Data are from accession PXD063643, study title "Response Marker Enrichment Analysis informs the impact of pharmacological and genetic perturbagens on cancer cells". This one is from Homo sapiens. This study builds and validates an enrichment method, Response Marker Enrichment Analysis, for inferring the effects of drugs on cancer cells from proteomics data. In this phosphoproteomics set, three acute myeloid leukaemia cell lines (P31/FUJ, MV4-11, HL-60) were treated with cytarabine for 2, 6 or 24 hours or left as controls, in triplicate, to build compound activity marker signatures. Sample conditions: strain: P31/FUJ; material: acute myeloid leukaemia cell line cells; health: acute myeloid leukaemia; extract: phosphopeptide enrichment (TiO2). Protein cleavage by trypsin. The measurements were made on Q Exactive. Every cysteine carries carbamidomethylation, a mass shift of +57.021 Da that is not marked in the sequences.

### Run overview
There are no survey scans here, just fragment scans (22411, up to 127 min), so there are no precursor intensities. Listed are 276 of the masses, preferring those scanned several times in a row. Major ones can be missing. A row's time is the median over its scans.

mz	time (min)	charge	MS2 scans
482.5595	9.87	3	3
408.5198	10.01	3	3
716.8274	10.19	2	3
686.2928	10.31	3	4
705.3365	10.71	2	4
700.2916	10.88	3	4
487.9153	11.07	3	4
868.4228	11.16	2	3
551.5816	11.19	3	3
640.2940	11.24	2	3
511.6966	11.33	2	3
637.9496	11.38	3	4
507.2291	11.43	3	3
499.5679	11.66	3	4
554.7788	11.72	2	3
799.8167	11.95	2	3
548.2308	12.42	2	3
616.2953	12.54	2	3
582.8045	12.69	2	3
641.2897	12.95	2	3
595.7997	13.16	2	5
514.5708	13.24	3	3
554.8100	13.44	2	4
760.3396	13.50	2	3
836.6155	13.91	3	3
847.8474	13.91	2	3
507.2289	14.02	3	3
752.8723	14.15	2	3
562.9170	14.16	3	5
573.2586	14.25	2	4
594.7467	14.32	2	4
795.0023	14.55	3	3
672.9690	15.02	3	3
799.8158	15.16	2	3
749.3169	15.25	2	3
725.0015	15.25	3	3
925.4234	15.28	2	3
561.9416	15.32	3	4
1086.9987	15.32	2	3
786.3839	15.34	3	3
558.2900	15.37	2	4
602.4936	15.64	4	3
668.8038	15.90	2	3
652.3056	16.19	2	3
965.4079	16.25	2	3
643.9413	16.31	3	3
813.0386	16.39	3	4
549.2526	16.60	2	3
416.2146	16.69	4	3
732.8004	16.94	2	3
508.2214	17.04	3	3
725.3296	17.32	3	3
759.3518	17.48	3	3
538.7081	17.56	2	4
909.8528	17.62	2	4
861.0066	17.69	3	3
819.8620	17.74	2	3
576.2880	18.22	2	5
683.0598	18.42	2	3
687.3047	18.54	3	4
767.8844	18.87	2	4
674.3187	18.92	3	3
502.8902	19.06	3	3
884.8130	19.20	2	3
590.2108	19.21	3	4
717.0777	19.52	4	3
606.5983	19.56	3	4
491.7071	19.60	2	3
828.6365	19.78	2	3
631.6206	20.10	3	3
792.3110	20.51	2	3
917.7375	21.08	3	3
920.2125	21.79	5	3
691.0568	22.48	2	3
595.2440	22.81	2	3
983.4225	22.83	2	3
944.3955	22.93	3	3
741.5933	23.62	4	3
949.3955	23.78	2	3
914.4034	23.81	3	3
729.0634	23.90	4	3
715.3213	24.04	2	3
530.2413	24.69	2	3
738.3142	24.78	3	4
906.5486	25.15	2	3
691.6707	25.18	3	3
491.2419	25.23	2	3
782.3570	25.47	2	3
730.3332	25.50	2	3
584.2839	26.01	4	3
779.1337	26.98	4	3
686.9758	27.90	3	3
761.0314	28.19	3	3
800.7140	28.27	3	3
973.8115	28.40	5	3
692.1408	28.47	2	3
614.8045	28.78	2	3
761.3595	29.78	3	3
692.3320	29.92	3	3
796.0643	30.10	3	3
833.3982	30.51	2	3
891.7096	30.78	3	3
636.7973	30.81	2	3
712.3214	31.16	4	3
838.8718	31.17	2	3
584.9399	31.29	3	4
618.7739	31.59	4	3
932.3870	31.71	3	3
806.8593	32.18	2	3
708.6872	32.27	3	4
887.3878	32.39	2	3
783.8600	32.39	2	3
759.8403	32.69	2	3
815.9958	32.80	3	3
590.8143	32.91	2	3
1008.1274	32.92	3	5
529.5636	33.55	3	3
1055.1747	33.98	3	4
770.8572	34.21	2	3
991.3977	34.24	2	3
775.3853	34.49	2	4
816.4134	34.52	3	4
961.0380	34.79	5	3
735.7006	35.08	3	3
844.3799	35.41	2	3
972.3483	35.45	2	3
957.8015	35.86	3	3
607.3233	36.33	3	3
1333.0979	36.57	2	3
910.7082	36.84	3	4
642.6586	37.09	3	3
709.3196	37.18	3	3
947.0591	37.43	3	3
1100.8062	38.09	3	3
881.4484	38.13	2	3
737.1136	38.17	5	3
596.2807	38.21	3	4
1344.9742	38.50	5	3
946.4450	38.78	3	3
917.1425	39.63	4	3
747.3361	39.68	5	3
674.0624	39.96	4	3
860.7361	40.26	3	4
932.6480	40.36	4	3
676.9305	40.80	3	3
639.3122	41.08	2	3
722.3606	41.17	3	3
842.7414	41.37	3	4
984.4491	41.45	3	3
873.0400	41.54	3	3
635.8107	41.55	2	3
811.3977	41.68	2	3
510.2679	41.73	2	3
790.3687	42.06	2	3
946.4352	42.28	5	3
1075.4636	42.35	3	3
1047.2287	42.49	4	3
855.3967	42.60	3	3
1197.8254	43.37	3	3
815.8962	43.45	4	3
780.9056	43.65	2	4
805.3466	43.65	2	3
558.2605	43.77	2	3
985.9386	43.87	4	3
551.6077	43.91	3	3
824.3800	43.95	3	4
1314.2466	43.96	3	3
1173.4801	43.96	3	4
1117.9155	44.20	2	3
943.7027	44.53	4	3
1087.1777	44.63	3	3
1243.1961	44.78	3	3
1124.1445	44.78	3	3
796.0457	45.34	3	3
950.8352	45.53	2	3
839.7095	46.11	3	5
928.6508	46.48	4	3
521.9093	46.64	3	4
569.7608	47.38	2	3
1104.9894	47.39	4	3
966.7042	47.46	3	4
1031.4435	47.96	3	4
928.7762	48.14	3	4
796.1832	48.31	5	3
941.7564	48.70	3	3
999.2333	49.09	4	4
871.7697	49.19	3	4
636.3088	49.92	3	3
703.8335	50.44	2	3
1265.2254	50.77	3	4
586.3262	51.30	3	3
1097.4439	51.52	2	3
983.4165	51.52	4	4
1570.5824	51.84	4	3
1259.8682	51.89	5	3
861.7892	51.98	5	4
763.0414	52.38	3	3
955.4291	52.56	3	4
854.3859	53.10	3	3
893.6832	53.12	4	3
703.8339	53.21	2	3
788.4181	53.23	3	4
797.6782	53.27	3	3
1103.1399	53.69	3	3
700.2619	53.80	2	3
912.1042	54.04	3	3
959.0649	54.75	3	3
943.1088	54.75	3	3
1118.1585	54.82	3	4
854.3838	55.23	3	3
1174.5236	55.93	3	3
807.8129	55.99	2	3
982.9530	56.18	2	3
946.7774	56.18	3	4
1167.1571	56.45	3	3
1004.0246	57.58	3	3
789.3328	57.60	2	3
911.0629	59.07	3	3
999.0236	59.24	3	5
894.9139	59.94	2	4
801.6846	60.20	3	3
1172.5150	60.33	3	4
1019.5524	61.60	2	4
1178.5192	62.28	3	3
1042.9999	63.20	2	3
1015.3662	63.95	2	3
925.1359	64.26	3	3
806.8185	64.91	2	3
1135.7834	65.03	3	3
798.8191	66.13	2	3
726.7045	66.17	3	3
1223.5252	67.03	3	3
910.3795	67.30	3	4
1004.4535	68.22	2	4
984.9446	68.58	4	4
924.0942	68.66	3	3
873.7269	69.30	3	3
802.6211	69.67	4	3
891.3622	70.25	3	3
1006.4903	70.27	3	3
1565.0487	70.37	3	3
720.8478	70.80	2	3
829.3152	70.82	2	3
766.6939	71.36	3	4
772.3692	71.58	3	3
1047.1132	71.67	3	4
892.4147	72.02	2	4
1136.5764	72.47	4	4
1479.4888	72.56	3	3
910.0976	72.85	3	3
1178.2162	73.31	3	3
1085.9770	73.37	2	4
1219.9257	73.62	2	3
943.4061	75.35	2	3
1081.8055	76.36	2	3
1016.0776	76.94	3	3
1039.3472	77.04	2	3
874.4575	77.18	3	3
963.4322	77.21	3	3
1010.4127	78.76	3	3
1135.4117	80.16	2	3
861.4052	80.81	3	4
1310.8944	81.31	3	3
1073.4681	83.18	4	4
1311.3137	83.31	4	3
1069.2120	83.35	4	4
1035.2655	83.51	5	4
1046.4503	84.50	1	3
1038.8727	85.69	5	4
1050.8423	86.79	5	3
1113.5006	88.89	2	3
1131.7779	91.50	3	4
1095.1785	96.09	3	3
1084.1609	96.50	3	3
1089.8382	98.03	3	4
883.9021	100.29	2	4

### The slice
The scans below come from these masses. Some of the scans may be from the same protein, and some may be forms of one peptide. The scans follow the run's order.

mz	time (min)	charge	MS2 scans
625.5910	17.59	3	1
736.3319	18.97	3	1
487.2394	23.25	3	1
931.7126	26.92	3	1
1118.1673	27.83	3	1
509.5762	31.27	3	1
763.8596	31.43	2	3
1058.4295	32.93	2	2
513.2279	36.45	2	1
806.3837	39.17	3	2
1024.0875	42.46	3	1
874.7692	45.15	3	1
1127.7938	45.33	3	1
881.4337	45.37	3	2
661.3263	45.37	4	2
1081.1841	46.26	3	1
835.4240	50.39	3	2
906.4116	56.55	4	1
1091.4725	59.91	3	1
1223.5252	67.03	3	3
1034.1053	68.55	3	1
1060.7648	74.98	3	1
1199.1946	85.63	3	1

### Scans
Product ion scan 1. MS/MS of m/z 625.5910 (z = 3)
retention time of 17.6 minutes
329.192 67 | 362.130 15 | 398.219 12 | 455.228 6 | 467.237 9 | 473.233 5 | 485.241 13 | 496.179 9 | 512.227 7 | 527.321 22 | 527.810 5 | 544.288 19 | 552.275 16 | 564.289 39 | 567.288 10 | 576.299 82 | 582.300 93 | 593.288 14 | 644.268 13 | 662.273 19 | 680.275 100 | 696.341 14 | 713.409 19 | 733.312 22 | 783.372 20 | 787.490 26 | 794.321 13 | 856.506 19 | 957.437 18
Assigned peaks:
- 329.192: y3 +PGR
- 680.275: y6 +PSS(ph)
- 794.321: y7 +N
- 662.273: b6
- 733.312: b7 +A
- 398.219: y4-98
- 485.241: y5-98
- 582.300: y6-98
- 696.341: y7-98
- 783.372: y8-98
- 957.437: y10-98
- 644.268: b6-18
Top hit: METVSNASSSSNPSS(ph)PGR [fairly confident, 90%]; alternatively METVSNASSSSNPS(ph)SPGR [doubtful, 5%]
Too few site-determining ions to place the modification firmly.

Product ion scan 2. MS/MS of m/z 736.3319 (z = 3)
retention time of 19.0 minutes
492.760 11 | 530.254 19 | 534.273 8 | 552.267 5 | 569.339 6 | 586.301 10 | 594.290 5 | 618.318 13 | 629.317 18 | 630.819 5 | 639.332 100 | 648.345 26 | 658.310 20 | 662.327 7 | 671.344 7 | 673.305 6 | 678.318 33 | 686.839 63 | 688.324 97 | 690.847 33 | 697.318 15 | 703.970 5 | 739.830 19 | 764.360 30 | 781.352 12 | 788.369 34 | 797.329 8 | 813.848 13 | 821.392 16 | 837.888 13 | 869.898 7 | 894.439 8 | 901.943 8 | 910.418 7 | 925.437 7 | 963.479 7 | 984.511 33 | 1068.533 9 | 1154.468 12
Assigned peaks:
- 530.254: y4
- 658.310: y5 +Q
- 984.511: y8 +PTK
- 492.760: y8(2+)
- 739.830: y13(2+)
- 869.898: y15(2+) +LM(ox)
- 534.273: y9-98(2+)
- 662.327: y12-98(2+)
- 690.847: y13-98(2+)
- 764.360: y14-98(2+)
- 837.888: y15-64(2+)
Top hit: GQGPELM(ox)GGAQT(ph)PTKQPEER [fairly confident, 90%]

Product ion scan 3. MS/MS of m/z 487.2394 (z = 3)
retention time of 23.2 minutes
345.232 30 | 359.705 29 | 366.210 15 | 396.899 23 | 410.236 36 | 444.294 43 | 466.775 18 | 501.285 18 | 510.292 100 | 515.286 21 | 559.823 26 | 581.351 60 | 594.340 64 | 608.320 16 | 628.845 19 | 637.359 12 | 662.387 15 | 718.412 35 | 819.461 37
Assigned peaks:
- 444.294: y4
- 581.351: y5 +H
- 718.412: y6 +H
- 359.705: y6(2+)
- 819.461: y7 +T
- 410.236: y7(2+)
- 466.775: y8(2+) +L
- 510.292: y9(2+) +S
- 559.823: y10(2+) +V
- 501.285: y9-18(2+)
- 594.340: y11-98(2+)
Top hit: SSS(ph)VSLTHHVGLR [leaning, 80%]; alternatively S(ph)SSVSLTHHVGLR [doubtful, 10%]; alternatively SS(ph)SVSLTHHVGLR [doubtful, 5%]
Too few site-determining ions to place the modification firmly.

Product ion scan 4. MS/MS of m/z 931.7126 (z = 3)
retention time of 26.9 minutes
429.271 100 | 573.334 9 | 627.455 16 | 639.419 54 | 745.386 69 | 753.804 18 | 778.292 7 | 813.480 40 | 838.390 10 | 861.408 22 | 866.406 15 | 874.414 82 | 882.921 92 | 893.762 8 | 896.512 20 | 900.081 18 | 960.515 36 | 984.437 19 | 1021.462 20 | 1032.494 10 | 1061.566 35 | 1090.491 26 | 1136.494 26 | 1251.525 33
Assigned peaks:
- 639.419: y6
- 813.480: y8 +SS
- 960.515: y9 +M(ox)
- 1061.566: y10 +T
- 778.292: b7
Top hit: LDSSEMDHS(ph)ENEDYTM(ox)SSPLPGKK [doubtful, 35%]; alternatively LDSS(ph)EMDHSENEDYTM(ox)SSPLPGKK [doubtful, 10%]; alternatively LDS(ph)SEMDHSENEDYTM(ox)SSPLPGKK [doubtful, 10%]
Too few site-determining ions to place the modification firmly.

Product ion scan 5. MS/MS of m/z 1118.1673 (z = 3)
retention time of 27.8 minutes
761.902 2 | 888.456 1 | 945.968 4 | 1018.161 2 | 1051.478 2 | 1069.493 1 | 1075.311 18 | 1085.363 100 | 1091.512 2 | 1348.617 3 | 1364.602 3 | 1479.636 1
Assigned peaks:
- 1364.602: y12
- 1479.636: y13 +D
- 761.902: b14(2+)
- 1348.617: y25-98(2+)
- 888.456: b17-98(2+)
- 945.968: b18-98(2+)
Top hit: SDSIRPALNSPVERPSS(ph)DQEEGETSAQTER [doubtful, 30%]; alternatively SDSIRPALNSPVERPS(ph)SDQEEGETSAQTER [doubtful, 15%]; alternatively SDSIRPALNS(ph)PVERPSSDQEEGETSAQTER [doubtful, 10%]
Too few site-determining ions to place the modification firmly.

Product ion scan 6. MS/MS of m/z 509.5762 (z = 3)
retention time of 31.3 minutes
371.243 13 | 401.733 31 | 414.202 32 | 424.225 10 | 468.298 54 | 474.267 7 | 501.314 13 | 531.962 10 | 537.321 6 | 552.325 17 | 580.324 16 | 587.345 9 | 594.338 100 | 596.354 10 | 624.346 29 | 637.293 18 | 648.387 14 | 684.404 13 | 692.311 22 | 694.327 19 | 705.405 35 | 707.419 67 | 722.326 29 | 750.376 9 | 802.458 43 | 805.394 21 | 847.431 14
Assigned peaks:
- 371.243: y3 +PVR
- 468.298: y4 +P
- 692.311: y6 +GS(ph)
- 805.394: y7 +I
- 722.326: b6
- 537.321: y5-98
- 594.338: y6-98
- 707.419: y7-98
- 414.202: b4-98
- 624.346: b6-98
- 694.327: a6
Top hit: RSTS(ph)PIIGS(ph)PPVR [leaning, 70%]; alternatively RS(ph)TSPIIGS(ph)PPVR [doubtful, 15%]; alternatively RST(ph)SPIIGS(ph)PPVR [doubtful, 10%]
Too few site-determining ions to place the modification firmly.

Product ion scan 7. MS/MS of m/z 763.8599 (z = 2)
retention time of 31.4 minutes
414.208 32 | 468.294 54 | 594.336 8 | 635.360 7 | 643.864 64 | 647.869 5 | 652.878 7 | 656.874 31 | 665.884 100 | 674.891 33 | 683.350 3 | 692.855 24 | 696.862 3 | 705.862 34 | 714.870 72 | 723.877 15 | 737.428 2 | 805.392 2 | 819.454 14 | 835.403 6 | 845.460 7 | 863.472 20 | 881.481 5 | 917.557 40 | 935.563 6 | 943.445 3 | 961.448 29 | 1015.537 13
Assigned peaks:
- 468.294: y4
- 805.392: y7 +IGS(ph)
- 1015.537: y9 +PI
- 835.403: b7
- 594.336: y6-98
- 917.557: y9-98
- 414.208: b4-98
- 737.428: b7-98
- 961.448: b9-98
- 714.870: precursor-98(2+)
Top hit: RSTS(ph)PIIGS(ph)PPVR [fairly confident, 85%]; alternatively RS(ph)TSPIIGS(ph)PPVR [doubtful, 5%]
Too few site-determining ions to place the modification firmly.

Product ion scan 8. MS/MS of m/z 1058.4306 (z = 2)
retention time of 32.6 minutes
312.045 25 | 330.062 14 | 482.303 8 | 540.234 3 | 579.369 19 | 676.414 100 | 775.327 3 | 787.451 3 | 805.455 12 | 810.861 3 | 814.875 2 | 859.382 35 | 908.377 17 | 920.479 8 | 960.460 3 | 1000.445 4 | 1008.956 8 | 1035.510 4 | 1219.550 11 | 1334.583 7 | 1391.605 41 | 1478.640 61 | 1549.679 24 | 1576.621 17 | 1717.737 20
Assigned peaks:
- 482.303: y4
- 579.369: y5 +P
- 676.414: y6 +P
- 805.455: y7 +E
- 920.479: y8 +D
- 1035.510: y9 +D
- 1576.621: y14
- 908.377: y17(2+) +PAA
- 540.234: b6
- 787.451: y7-18
- 1219.550: y11-98
- 1334.583: y12-98
- 1391.605: y13-98
- 1478.640: y14-98
- 1549.679: y15-98
- 775.327: y15-98(2+)
- 810.861: y16-98(2+)
- 1717.737: y17-98
- 859.382: y17-98(2+)
Top hit: GDQPAASGDS(ph)DDDEPPPLPR [confident, 99%]

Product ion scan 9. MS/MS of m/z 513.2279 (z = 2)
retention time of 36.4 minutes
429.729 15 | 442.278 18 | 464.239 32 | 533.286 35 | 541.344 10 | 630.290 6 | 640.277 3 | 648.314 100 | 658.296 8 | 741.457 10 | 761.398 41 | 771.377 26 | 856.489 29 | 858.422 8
Assigned peaks:
- 533.286: y4
- 648.314: y5 +D
- 761.398: y6 +L
- 429.729: y7(2+) +P
- 630.290: y5-18
- 640.277: b6-98
- 464.239: precursor-98(2+)
Top hit: S(ph)PLDNMIR [confident, 99%]

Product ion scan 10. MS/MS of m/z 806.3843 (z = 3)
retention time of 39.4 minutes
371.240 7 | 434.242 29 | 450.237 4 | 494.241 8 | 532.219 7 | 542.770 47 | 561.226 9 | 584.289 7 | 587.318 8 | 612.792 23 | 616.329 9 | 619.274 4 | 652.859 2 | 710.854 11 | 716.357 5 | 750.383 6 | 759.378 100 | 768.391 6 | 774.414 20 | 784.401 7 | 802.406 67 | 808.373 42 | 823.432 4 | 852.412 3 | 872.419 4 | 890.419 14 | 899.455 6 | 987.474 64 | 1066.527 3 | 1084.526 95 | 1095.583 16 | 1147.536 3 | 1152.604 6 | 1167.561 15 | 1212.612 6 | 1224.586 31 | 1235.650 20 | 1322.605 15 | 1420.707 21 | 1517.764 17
Assigned peaks:
- 371.240: y3 +PVR
- 587.318: y5 +SE
- 716.357: y6 +E
- 890.419: y8 +SS
- 987.474: y9 +P
- 494.241: y9(2+)
- 1084.526: y10 +P
- 542.770: y10(2+)
- 808.373: y15(2+)
- 616.329: b6
- 802.406: b7 +W
- 899.455: b8 +P
- 450.237: b8(2+)
- 1095.583: b10 +PV
- 1152.604: b11 +G
- 1167.561: y11-98
- 584.289: y11-98(2+)
- 1224.586: y12-98
- 612.792: y12-98(2+)
- 1420.707: y14-98
- 710.854: y14-98(2+)
- 1517.764: y15-98
- 759.378: y15-98(2+)
- 784.401: b7-18
- 1235.650: b12-98
- 774.414: a7
- 532.219: int PPVGT(ph)
Top hit: KISSEAWPPVGT(ph)PPSSESEPVR [confident, 99%]

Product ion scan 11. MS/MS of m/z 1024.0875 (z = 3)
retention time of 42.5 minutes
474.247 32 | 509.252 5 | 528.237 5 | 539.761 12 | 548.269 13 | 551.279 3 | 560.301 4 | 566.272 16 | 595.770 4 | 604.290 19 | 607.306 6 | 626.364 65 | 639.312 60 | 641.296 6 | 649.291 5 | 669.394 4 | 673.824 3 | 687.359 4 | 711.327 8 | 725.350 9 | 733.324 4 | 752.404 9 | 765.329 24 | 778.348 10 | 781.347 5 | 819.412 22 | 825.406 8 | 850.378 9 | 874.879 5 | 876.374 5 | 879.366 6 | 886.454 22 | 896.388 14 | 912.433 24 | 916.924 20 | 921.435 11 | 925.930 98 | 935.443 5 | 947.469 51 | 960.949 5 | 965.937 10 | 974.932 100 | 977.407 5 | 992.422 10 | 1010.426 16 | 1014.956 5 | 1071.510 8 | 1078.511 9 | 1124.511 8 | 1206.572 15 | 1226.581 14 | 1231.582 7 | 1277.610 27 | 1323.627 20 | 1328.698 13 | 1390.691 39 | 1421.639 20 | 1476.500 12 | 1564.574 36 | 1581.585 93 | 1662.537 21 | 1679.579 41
Assigned peaks:
- 566.272: b5
- 819.412: b8 +PGV
- 947.469: b9 +Q
- 474.247: b9(2+)
- 1078.511: b10 +M
- 539.761: b10(2+)
- 1206.572: b11 +Q
- 1277.610: b12 +A
- 639.312: b12(2+)
- 1390.691: b13 +I
- 1662.537: y15-18
- 548.269: b5-18
- 649.291: int PEDAVH
Top hit: M(ox)LPHAPGVQMQAIPEDAVHEDS(ph)GDEDGE [fairly confident, 90%]

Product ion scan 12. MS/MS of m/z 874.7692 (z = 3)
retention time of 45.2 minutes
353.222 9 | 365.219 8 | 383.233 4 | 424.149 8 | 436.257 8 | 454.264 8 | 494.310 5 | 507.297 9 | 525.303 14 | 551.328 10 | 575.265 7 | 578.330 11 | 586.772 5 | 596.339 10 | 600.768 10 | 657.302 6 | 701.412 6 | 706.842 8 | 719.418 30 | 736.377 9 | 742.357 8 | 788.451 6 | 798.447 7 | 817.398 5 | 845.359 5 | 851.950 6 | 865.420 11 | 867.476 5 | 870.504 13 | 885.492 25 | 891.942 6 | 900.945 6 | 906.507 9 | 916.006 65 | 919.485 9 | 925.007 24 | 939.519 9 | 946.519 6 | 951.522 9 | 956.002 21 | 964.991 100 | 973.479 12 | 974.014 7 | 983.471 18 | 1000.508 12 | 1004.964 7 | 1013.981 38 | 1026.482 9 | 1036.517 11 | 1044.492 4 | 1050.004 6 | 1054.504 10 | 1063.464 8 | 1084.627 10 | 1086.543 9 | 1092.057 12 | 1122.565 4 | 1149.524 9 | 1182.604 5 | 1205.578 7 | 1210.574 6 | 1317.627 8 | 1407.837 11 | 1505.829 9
Assigned peaks:
- 494.310: y4
- 551.328: y5 +G
- 719.418: y7 +PA
- 983.471: y9 +PS(ph)
- 1054.504: y10 +A
- 1182.604: y11 +K
- 1505.829: y14 +PLL
- 1013.981: y18(2+)
- 353.222: b4
- 454.264: b5 +T
- 525.303: b6 +A
- 596.339: b7 +A
- 788.451: y8-98
- 885.492: y9-98
- 1084.627: y11-98
- 1407.837: y14-98
- 964.991: y18-98(2+)
- 1004.964: y18-18(2+)
- 1000.508: y19-98(2+)
- 1086.543: y21-98(2+)
- 436.257: b5-18
- 507.297: b6-18
- 578.330: b7-18
Top hit: APLATAAPPCS(ph)PLLKAPS(ph)PAGPLHK [confident, 99%]

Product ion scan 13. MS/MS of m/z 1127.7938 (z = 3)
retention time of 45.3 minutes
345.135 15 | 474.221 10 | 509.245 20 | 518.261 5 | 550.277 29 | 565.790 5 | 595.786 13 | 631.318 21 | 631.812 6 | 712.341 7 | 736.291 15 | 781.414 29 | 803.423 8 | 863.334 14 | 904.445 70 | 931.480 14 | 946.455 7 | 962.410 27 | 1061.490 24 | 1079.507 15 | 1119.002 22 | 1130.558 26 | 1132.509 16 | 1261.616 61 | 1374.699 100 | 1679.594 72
Assigned peaks:
- 550.277: b5
- 803.423: b8 +PGV
- 931.480: b9 +Q
- 1261.616: b12 +MQA
- 631.318: b12(2+)
- 1374.699: b13 +I
Top hit: MLPHAPGVQMQAIPEDAVHEDS(ph)GDEDGEDPD [tentative, 60%]

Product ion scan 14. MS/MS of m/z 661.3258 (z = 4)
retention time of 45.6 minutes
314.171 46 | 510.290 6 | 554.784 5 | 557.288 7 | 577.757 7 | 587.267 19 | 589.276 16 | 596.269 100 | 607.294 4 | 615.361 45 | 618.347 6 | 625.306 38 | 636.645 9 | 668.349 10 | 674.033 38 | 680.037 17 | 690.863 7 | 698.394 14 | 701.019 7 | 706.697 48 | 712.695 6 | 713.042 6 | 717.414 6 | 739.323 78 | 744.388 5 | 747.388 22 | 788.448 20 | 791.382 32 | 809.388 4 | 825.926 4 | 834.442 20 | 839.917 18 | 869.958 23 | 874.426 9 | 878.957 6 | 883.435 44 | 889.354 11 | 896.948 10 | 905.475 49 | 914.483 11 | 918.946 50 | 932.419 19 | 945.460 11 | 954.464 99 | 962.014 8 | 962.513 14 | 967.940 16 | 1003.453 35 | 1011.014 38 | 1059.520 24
Assigned peaks:
- 625.306: y5
- 889.354: y7 +PS(ph)
- 932.419: y15(2+)
- 967.940: y16(2+) +A
- 1003.453: y17(2+) +A
- 314.171: b3 +ALE
- 607.294: y5-18
- 791.382: y7-98
- 839.917: y14-98(2+)
- 883.435: y15-98(2+)
- 918.946: y16-98(2+)
- 954.464: y17-98(2+)
- 1011.014: y18-98(2+)
Top hit: ALELPLAASSIPRPRT(ph)PS(ph)PESHR [tentative, 55%]; alternatively ALELPLAASS(ph)IPRPRTPS(ph)PESHR [doubtful, 25%]
Too few site-determining ions to place the modification firmly.

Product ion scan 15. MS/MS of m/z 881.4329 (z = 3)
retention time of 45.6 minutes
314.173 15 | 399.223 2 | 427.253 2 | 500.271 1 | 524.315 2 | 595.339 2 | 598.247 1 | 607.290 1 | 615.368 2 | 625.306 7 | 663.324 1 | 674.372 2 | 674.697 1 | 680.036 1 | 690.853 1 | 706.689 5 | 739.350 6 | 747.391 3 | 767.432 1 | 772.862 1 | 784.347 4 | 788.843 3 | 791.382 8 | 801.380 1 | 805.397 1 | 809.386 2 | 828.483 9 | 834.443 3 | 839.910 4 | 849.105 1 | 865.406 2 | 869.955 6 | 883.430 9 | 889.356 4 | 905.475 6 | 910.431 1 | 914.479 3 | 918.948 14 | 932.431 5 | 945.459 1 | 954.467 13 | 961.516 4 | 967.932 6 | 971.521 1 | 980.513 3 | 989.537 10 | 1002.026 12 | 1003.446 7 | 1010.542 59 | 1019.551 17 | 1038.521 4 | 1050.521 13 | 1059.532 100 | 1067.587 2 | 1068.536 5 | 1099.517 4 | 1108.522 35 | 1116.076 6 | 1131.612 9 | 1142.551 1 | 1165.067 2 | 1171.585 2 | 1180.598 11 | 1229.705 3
Assigned peaks:
- 625.306: y5
- 889.356: y7 +PS(ph)
- 788.843: y12(2+)
- 932.431: y15(2+) +SSI
- 967.932: y16(2+) +A
- 1003.446: y17(2+) +A
- 1108.522: y19(2+) +PL
- 1165.067: y20(2+) +L
- 314.173: b3 +ALE
- 427.253: b4 +L
- 524.315: b5 +P
- 607.290: y5-18
- 791.382: y7-98
- 839.910: y14-98(2+)
- 883.430: y15-98(2+)
- 918.948: y16-98(2+)
- 954.467: y17-98(2+)
- 1059.532: y19-98(2+)
- 1099.517: y19-18(2+)
- 1116.076: y20-98(2+)
- 1180.598: y21-98(2+)
- 828.483: b16-98(2+)
Top hit: ALELPLAASSIPRPRT(ph)PS(ph)PESHR [leaning, 80%]; alternatively ALELPLAASS(ph)IPRPRTPS(ph)PESHR [doubtful, 10%]
Too few site-determining ions to place the modification firmly.

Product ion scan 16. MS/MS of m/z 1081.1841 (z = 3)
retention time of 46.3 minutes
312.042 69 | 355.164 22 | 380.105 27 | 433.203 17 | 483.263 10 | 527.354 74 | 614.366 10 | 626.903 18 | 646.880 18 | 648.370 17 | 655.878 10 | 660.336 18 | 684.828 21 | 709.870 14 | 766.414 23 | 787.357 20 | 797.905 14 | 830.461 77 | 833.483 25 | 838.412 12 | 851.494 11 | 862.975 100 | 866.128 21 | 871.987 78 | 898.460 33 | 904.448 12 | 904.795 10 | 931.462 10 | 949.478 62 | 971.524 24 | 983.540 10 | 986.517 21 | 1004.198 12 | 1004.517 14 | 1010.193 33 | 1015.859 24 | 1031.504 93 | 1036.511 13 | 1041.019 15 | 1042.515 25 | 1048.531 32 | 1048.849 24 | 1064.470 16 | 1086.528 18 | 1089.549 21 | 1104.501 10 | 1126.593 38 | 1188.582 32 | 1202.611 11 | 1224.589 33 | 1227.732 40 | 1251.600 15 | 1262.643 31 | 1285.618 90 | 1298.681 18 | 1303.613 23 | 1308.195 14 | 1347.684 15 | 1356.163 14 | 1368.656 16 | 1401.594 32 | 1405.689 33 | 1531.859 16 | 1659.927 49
Assigned peaks:
- 527.354: y5
- 949.478: y9
- 1401.594: y13
- 433.203: b4
- 787.357: b7 +PEQ
- 1262.643: b11
- 660.336: b12(2+) +G
- 709.870: b13(2+) +V
- 766.414: b14(2+) +L
- 1659.927: b15 +K
- 830.461: b15(2+)
- 851.494: y9-98
- 931.462: y9-18
- 1303.613: y13-98
- 1356.163: y25-98(2+)
- 871.987: b16-98(2+)
- 1048.531: precursor-98(3+)
Top hit: VAFDPEQKPLHGVLKT(ph)PTSS(ph)PASS(ph)PLVAK [doubtful, 35%]; alternatively VAFDPEQKPLHGVLKT(ph)PTS(ph)SPASS(ph)PLVAK [doubtful, 30%]; alternatively VAFDPEQKPLHGVLKT(ph)PTSS(ph)PAS(ph)SPLVAK [doubtful, 5%]; alternatively VAFDPEQKPLHGVLKT(ph)PTS(ph)SPAS(ph)SPLVAK [doubtful, 5%]
Too few site-determining ions to place the modification firmly.

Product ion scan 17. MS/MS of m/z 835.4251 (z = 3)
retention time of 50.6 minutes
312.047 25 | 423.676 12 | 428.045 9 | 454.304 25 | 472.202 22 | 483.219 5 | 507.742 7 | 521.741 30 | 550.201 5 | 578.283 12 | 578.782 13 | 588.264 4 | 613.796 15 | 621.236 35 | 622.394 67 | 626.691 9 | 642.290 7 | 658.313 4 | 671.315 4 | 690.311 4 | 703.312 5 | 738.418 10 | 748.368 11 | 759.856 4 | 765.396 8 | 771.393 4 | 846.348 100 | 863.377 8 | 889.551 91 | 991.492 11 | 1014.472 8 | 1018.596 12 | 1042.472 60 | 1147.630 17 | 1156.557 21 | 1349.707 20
Assigned peaks:
- 454.304: y4
- 622.394: y6 +PA
- 889.551: y9 +PAV
- 1018.596: y10 +E
- 1147.630: y11 +E
- 1349.707: y13 +AM
- 550.201: b4
- 621.236: b5 +A
- 846.348: b7 +PQ
- 423.676: b7(2+)
- 472.202: b8(2+) +P
- 1042.472: b9 +V
- 521.741: b9(2+)
- 578.283: b10(2+) +I
- 613.796: b11(2+) +A
- 748.368: b7-98
- 1014.472: a9
- 578.782: b10(2+) iso1
Top hit: RS(ph)PEAPQPVIAMEEPAVPAPLPK [confident, 99%]

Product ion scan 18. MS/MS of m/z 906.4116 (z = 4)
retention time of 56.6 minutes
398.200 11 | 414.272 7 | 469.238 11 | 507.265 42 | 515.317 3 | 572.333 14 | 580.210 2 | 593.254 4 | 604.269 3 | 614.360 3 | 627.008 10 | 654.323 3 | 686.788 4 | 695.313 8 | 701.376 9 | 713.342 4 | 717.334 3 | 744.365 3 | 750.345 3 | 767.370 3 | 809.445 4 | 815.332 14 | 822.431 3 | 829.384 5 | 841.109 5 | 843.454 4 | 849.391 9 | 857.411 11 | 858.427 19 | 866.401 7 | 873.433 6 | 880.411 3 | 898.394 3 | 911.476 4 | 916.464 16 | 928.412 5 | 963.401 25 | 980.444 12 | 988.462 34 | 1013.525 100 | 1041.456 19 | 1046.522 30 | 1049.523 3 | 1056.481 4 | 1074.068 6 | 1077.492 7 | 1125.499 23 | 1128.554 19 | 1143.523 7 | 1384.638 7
Assigned peaks:
- 515.317: y5
- 572.333: y6 +G
- 701.376: y7 +E
- 916.464: y9 +SQ
- 1013.525: y10 +P
- 507.265: y10(2+)
- 1128.554: y11 +D
- 815.332: b8
- 928.412: b9 +L
- 1056.481: b10 +Q
- 1143.523: b11 +S
- 1384.638: b13 +LQ
- 1125.499: b11-18
Top hit: EVDPSTGELQSLQM(ox)PESEGPSS(ph)LDPSQEGPTGLK [doubtful, 30%]; alternatively EVDPSTGELQSLQM(ox)PES(ph)EGPSSLDPSQEGPTGLK [doubtful, 30%]; alternatively EVDPSTGELQSLQM(ox)PESEGPS(ph)SLDPSQEGPTGLK [doubtful, 25%]
Too few site-determining ions to place the modification firmly.

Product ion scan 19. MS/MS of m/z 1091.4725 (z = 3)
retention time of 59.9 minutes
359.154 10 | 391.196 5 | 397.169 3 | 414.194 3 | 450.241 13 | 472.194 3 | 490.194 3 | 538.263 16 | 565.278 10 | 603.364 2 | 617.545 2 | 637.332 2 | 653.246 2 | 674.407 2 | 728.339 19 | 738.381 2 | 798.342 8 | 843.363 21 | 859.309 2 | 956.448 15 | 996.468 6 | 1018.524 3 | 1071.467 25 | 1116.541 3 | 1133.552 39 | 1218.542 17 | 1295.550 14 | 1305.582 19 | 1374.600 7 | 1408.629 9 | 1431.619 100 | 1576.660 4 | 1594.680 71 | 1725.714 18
Assigned peaks:
- 391.196: y3 +ESR
- 538.263: y4 +F
- 637.332: y5 +V
- 738.381: y6 +T
- 996.468: y8 +EE
- 603.364: b5
- 674.407: b6 +A
- 1018.524: b9 +NTE
- 1133.552: b10 +D
- 1295.550: y11-98
- 1408.629: y12-98
- 1116.541: b10-17
- 1218.542: b22-98(2+)
Top hit: RYGLLANTEDPTEM(ox)ASLDS(ph)DEETVFESR as its M+1 isotope [fairly confident, 85%]

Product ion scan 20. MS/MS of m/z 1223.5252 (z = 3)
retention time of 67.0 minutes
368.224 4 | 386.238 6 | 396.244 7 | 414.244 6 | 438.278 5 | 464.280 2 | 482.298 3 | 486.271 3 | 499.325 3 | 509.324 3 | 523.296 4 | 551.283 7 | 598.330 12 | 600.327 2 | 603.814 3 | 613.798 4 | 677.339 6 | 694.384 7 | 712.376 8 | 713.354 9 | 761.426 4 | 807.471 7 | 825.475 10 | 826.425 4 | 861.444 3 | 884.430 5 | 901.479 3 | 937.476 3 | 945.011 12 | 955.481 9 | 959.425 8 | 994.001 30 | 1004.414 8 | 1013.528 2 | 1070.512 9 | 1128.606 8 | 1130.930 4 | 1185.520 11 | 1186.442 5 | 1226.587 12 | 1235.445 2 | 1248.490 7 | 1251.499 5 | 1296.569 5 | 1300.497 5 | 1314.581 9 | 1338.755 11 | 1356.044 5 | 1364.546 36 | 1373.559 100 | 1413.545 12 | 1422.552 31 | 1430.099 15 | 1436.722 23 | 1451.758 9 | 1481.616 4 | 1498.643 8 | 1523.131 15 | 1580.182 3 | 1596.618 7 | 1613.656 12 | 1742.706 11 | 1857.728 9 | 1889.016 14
Assigned peaks:
- 598.330: y5
- 713.354: y6 +D
- 955.481: y8 +EL
- 1070.512: y9 +D
- 1185.520: y10 +D
- 1314.581: y11 +E
- 1596.618: y13 +S(ph)D
- 1300.497: y21(2+)
- 1422.552: y23(2+) +PF
- 825.475: b9
- 937.476: y8-18
- 1296.569: y11-18
- 1498.643: y13-98
- 1613.656: y14-98
- 1742.706: y15-98
- 1857.728: y16-98
- 1130.930: y19-98(2+)
- 1235.445: y20-17(2+)
- 1251.499: y21-98(2+)
- 1373.559: y23-98(2+)
- 1413.545: y23-18(2+)
- 1430.099: y24-98(2+)
- 694.384: b8-18
- 807.471: b9-18
- 486.271: int QIPF
Top hit: LGGSVLGQIPFLQNCEDEDS(ph)DEDDELDSVQHK [fairly confident, 90%]

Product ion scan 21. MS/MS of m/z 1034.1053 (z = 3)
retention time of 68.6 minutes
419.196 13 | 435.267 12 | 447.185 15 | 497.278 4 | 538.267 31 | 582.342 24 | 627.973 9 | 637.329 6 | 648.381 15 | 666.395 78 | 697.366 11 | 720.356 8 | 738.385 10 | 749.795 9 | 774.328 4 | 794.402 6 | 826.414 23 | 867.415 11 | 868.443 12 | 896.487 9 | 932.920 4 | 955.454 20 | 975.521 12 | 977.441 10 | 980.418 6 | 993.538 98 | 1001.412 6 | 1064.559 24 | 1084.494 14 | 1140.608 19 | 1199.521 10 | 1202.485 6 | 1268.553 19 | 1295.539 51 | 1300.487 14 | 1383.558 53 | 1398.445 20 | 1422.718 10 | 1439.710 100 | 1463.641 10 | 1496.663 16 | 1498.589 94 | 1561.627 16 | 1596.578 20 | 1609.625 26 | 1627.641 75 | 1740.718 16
Assigned peaks:
- 538.267: y4
- 637.329: y5 +V
- 738.385: y6 +T
- 867.415: y7 +E
- 1383.558: y24(2+)
- 977.441: b9
- 720.356: y6-18
- 1295.539: y11-98
Top hit: YGLLANTEDPTEMASLDS(ph)DEETVFESR as its M+1 isotope [leaning, 75%]

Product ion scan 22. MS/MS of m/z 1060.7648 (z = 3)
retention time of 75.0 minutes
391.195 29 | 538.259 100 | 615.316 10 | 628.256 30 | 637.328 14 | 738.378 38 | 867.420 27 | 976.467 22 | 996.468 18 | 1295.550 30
Assigned peaks:
- 391.195: y3 +ESR
- 538.259: y4 +F
- 637.328: y5 +V
- 738.378: y6 +T
- 867.420: y7 +E
- 996.468: y8 +E
- 1295.550: y11-98
- 615.316: b6-17
Top hit: YGLLANTEDPTEMAS(ph)LDS(ph)DEETVFESR as its M+1 isotope [tentative, 40%]; alternatively YGLLANTEDPT(ph)EMASLDS(ph)DEETVFESR as its M+1 isotope [doubtful, 20%]; alternatively YGLLANT(ph)EDPTEMASLDS(ph)DEETVFESR as its M+1 isotope [doubtful, 20%]
Too few site-determining ions to place the modification firmly.

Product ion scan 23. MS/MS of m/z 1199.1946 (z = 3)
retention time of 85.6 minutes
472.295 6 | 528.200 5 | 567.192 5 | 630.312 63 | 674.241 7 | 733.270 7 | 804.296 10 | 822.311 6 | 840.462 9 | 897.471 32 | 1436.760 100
Assigned peaks:
- 630.312: y6
- 840.462: y8 +PI
- 897.471: y9 +G
- 1436.760: y14
Top hit: CGEAS(ph)PPSAACGS(ph)PASQLVATPSLELGPIPAGEEK [doubtful, 15%]; alternatively CGEAS(ph)PPSAACGSPASQLVAT(ph)PSLELGPIPAGEEK [doubtful, 10%]; alternatively CGEASPPSAACGS(ph)PASQLVAT(ph)PSLELGPIPAGEEK [doubtful, 10%]
Too few site-determining ions to place the modification firmly.

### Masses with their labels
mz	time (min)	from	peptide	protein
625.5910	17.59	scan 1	METVSNASSSSNPSS(ph)PGR (site uncertain)	PDS5B
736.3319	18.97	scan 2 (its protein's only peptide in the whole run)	GQGPELM(ox)GGAQT(ph)PTKQPEER	APOBR (rests on one peptide)
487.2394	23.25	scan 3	SSS(ph)VSLTHHVGLR (site uncertain)	PDE3B
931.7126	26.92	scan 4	LDSSEMDHS(ph)ENEDYTM(ox)SSPLPGKK (only a guess)	PDS5B, if the peptide is right
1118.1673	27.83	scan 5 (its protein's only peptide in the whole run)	SDSIRPALNSPVERPSS(ph)DQEEGETSAQTER (only a guess)	AMFR, if the peptide is right (rests on one peptide)
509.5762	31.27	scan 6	RSTS(ph)PIIGS(ph)PPVR (site uncertain)	PATL1 (or a close relative)
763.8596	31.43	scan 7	RSTS(ph)PIIGS(ph)PPVR (site uncertain)	PATL1 (or a close relative)
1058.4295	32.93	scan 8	GDQPAASGDS(ph)DDDEPPPLPR	PGRMC1
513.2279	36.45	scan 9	S(ph)PLDNMIR	ETV6
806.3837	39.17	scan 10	KISSEAWPPVGT(ph)PPSSESEPVR	HCLS1
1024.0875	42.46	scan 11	M(ox)LPHAPGVQMQAIPEDAVHEDS(ph)GDEDGE	HDAC2
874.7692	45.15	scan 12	APLATAAPPCS(ph)PLLKAPS(ph)PAGPLHK	CEBPE
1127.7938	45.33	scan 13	MLPHAPGVQMQAIPEDAVHEDS(ph)GDEDGEDPD (uncertain)	HDAC2, if the peptide is right
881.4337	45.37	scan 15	ALELPLAASSIPRPRT(ph)PS(ph)PESHR (site uncertain)	MAP1S
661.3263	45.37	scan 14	ALELPLAASSIPRPRT(ph)PS(ph)PESHR (site uncertain)	MAP1S
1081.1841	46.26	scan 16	VAFDPEQKPLHGVLKT(ph)PTSS(ph)PASS(ph)PLVAK (only a guess)	RRP1B, if the peptide is right
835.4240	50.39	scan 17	RS(ph)PEAPQPVIAMEEPAVPAPLPK	HCLS1
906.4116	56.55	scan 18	EVDPSTGELQSLQM(ox)PESEGPSS(ph)LDPSQEGPTGLK (site uncertain)	SQSTM1
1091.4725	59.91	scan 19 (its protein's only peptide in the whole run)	RYGLLANTEDPTEM(ox)ASLDS(ph)DEETVFESR as its M+1 isotope	FAM174C (rests on one peptide)
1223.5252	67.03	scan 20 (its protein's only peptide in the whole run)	LGGSVLGQIPFLQNCEDEDS(ph)DEDDELDSVQHK	STRN4 (rests on one peptide)
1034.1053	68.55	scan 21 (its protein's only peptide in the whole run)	YGLLANTEDPTEMASLDS(ph)DEETVFESR as its M+1 isotope (uncertain)	FAM174C, if the peptide is right (rests on one peptide)
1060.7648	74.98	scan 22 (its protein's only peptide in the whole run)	YGLLANTEDPTEMAS(ph)LDS(ph)DEETVFESR as its M+1 isotope (site uncertain)	FAM174C (rests on one peptide)
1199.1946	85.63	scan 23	CGEAS(ph)PPSAACGS(ph)PASQLVATPSLELGPIPAGEEK (only a guess)	MAP1S, if the peptide is right

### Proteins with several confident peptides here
- Scans 10 and 17: 2 peptides of Hematopoietic lineage cell-specific protein (HCLS1, P14317). These scans cover residues 274-318 of its 486 residues.
- Scans 19 and 22: 2 peptides of Protein FAM174C (FAM174C, Q9BVV8). These scans cover residues 102-129 of its 132 residues. Scan 21 may belong here too.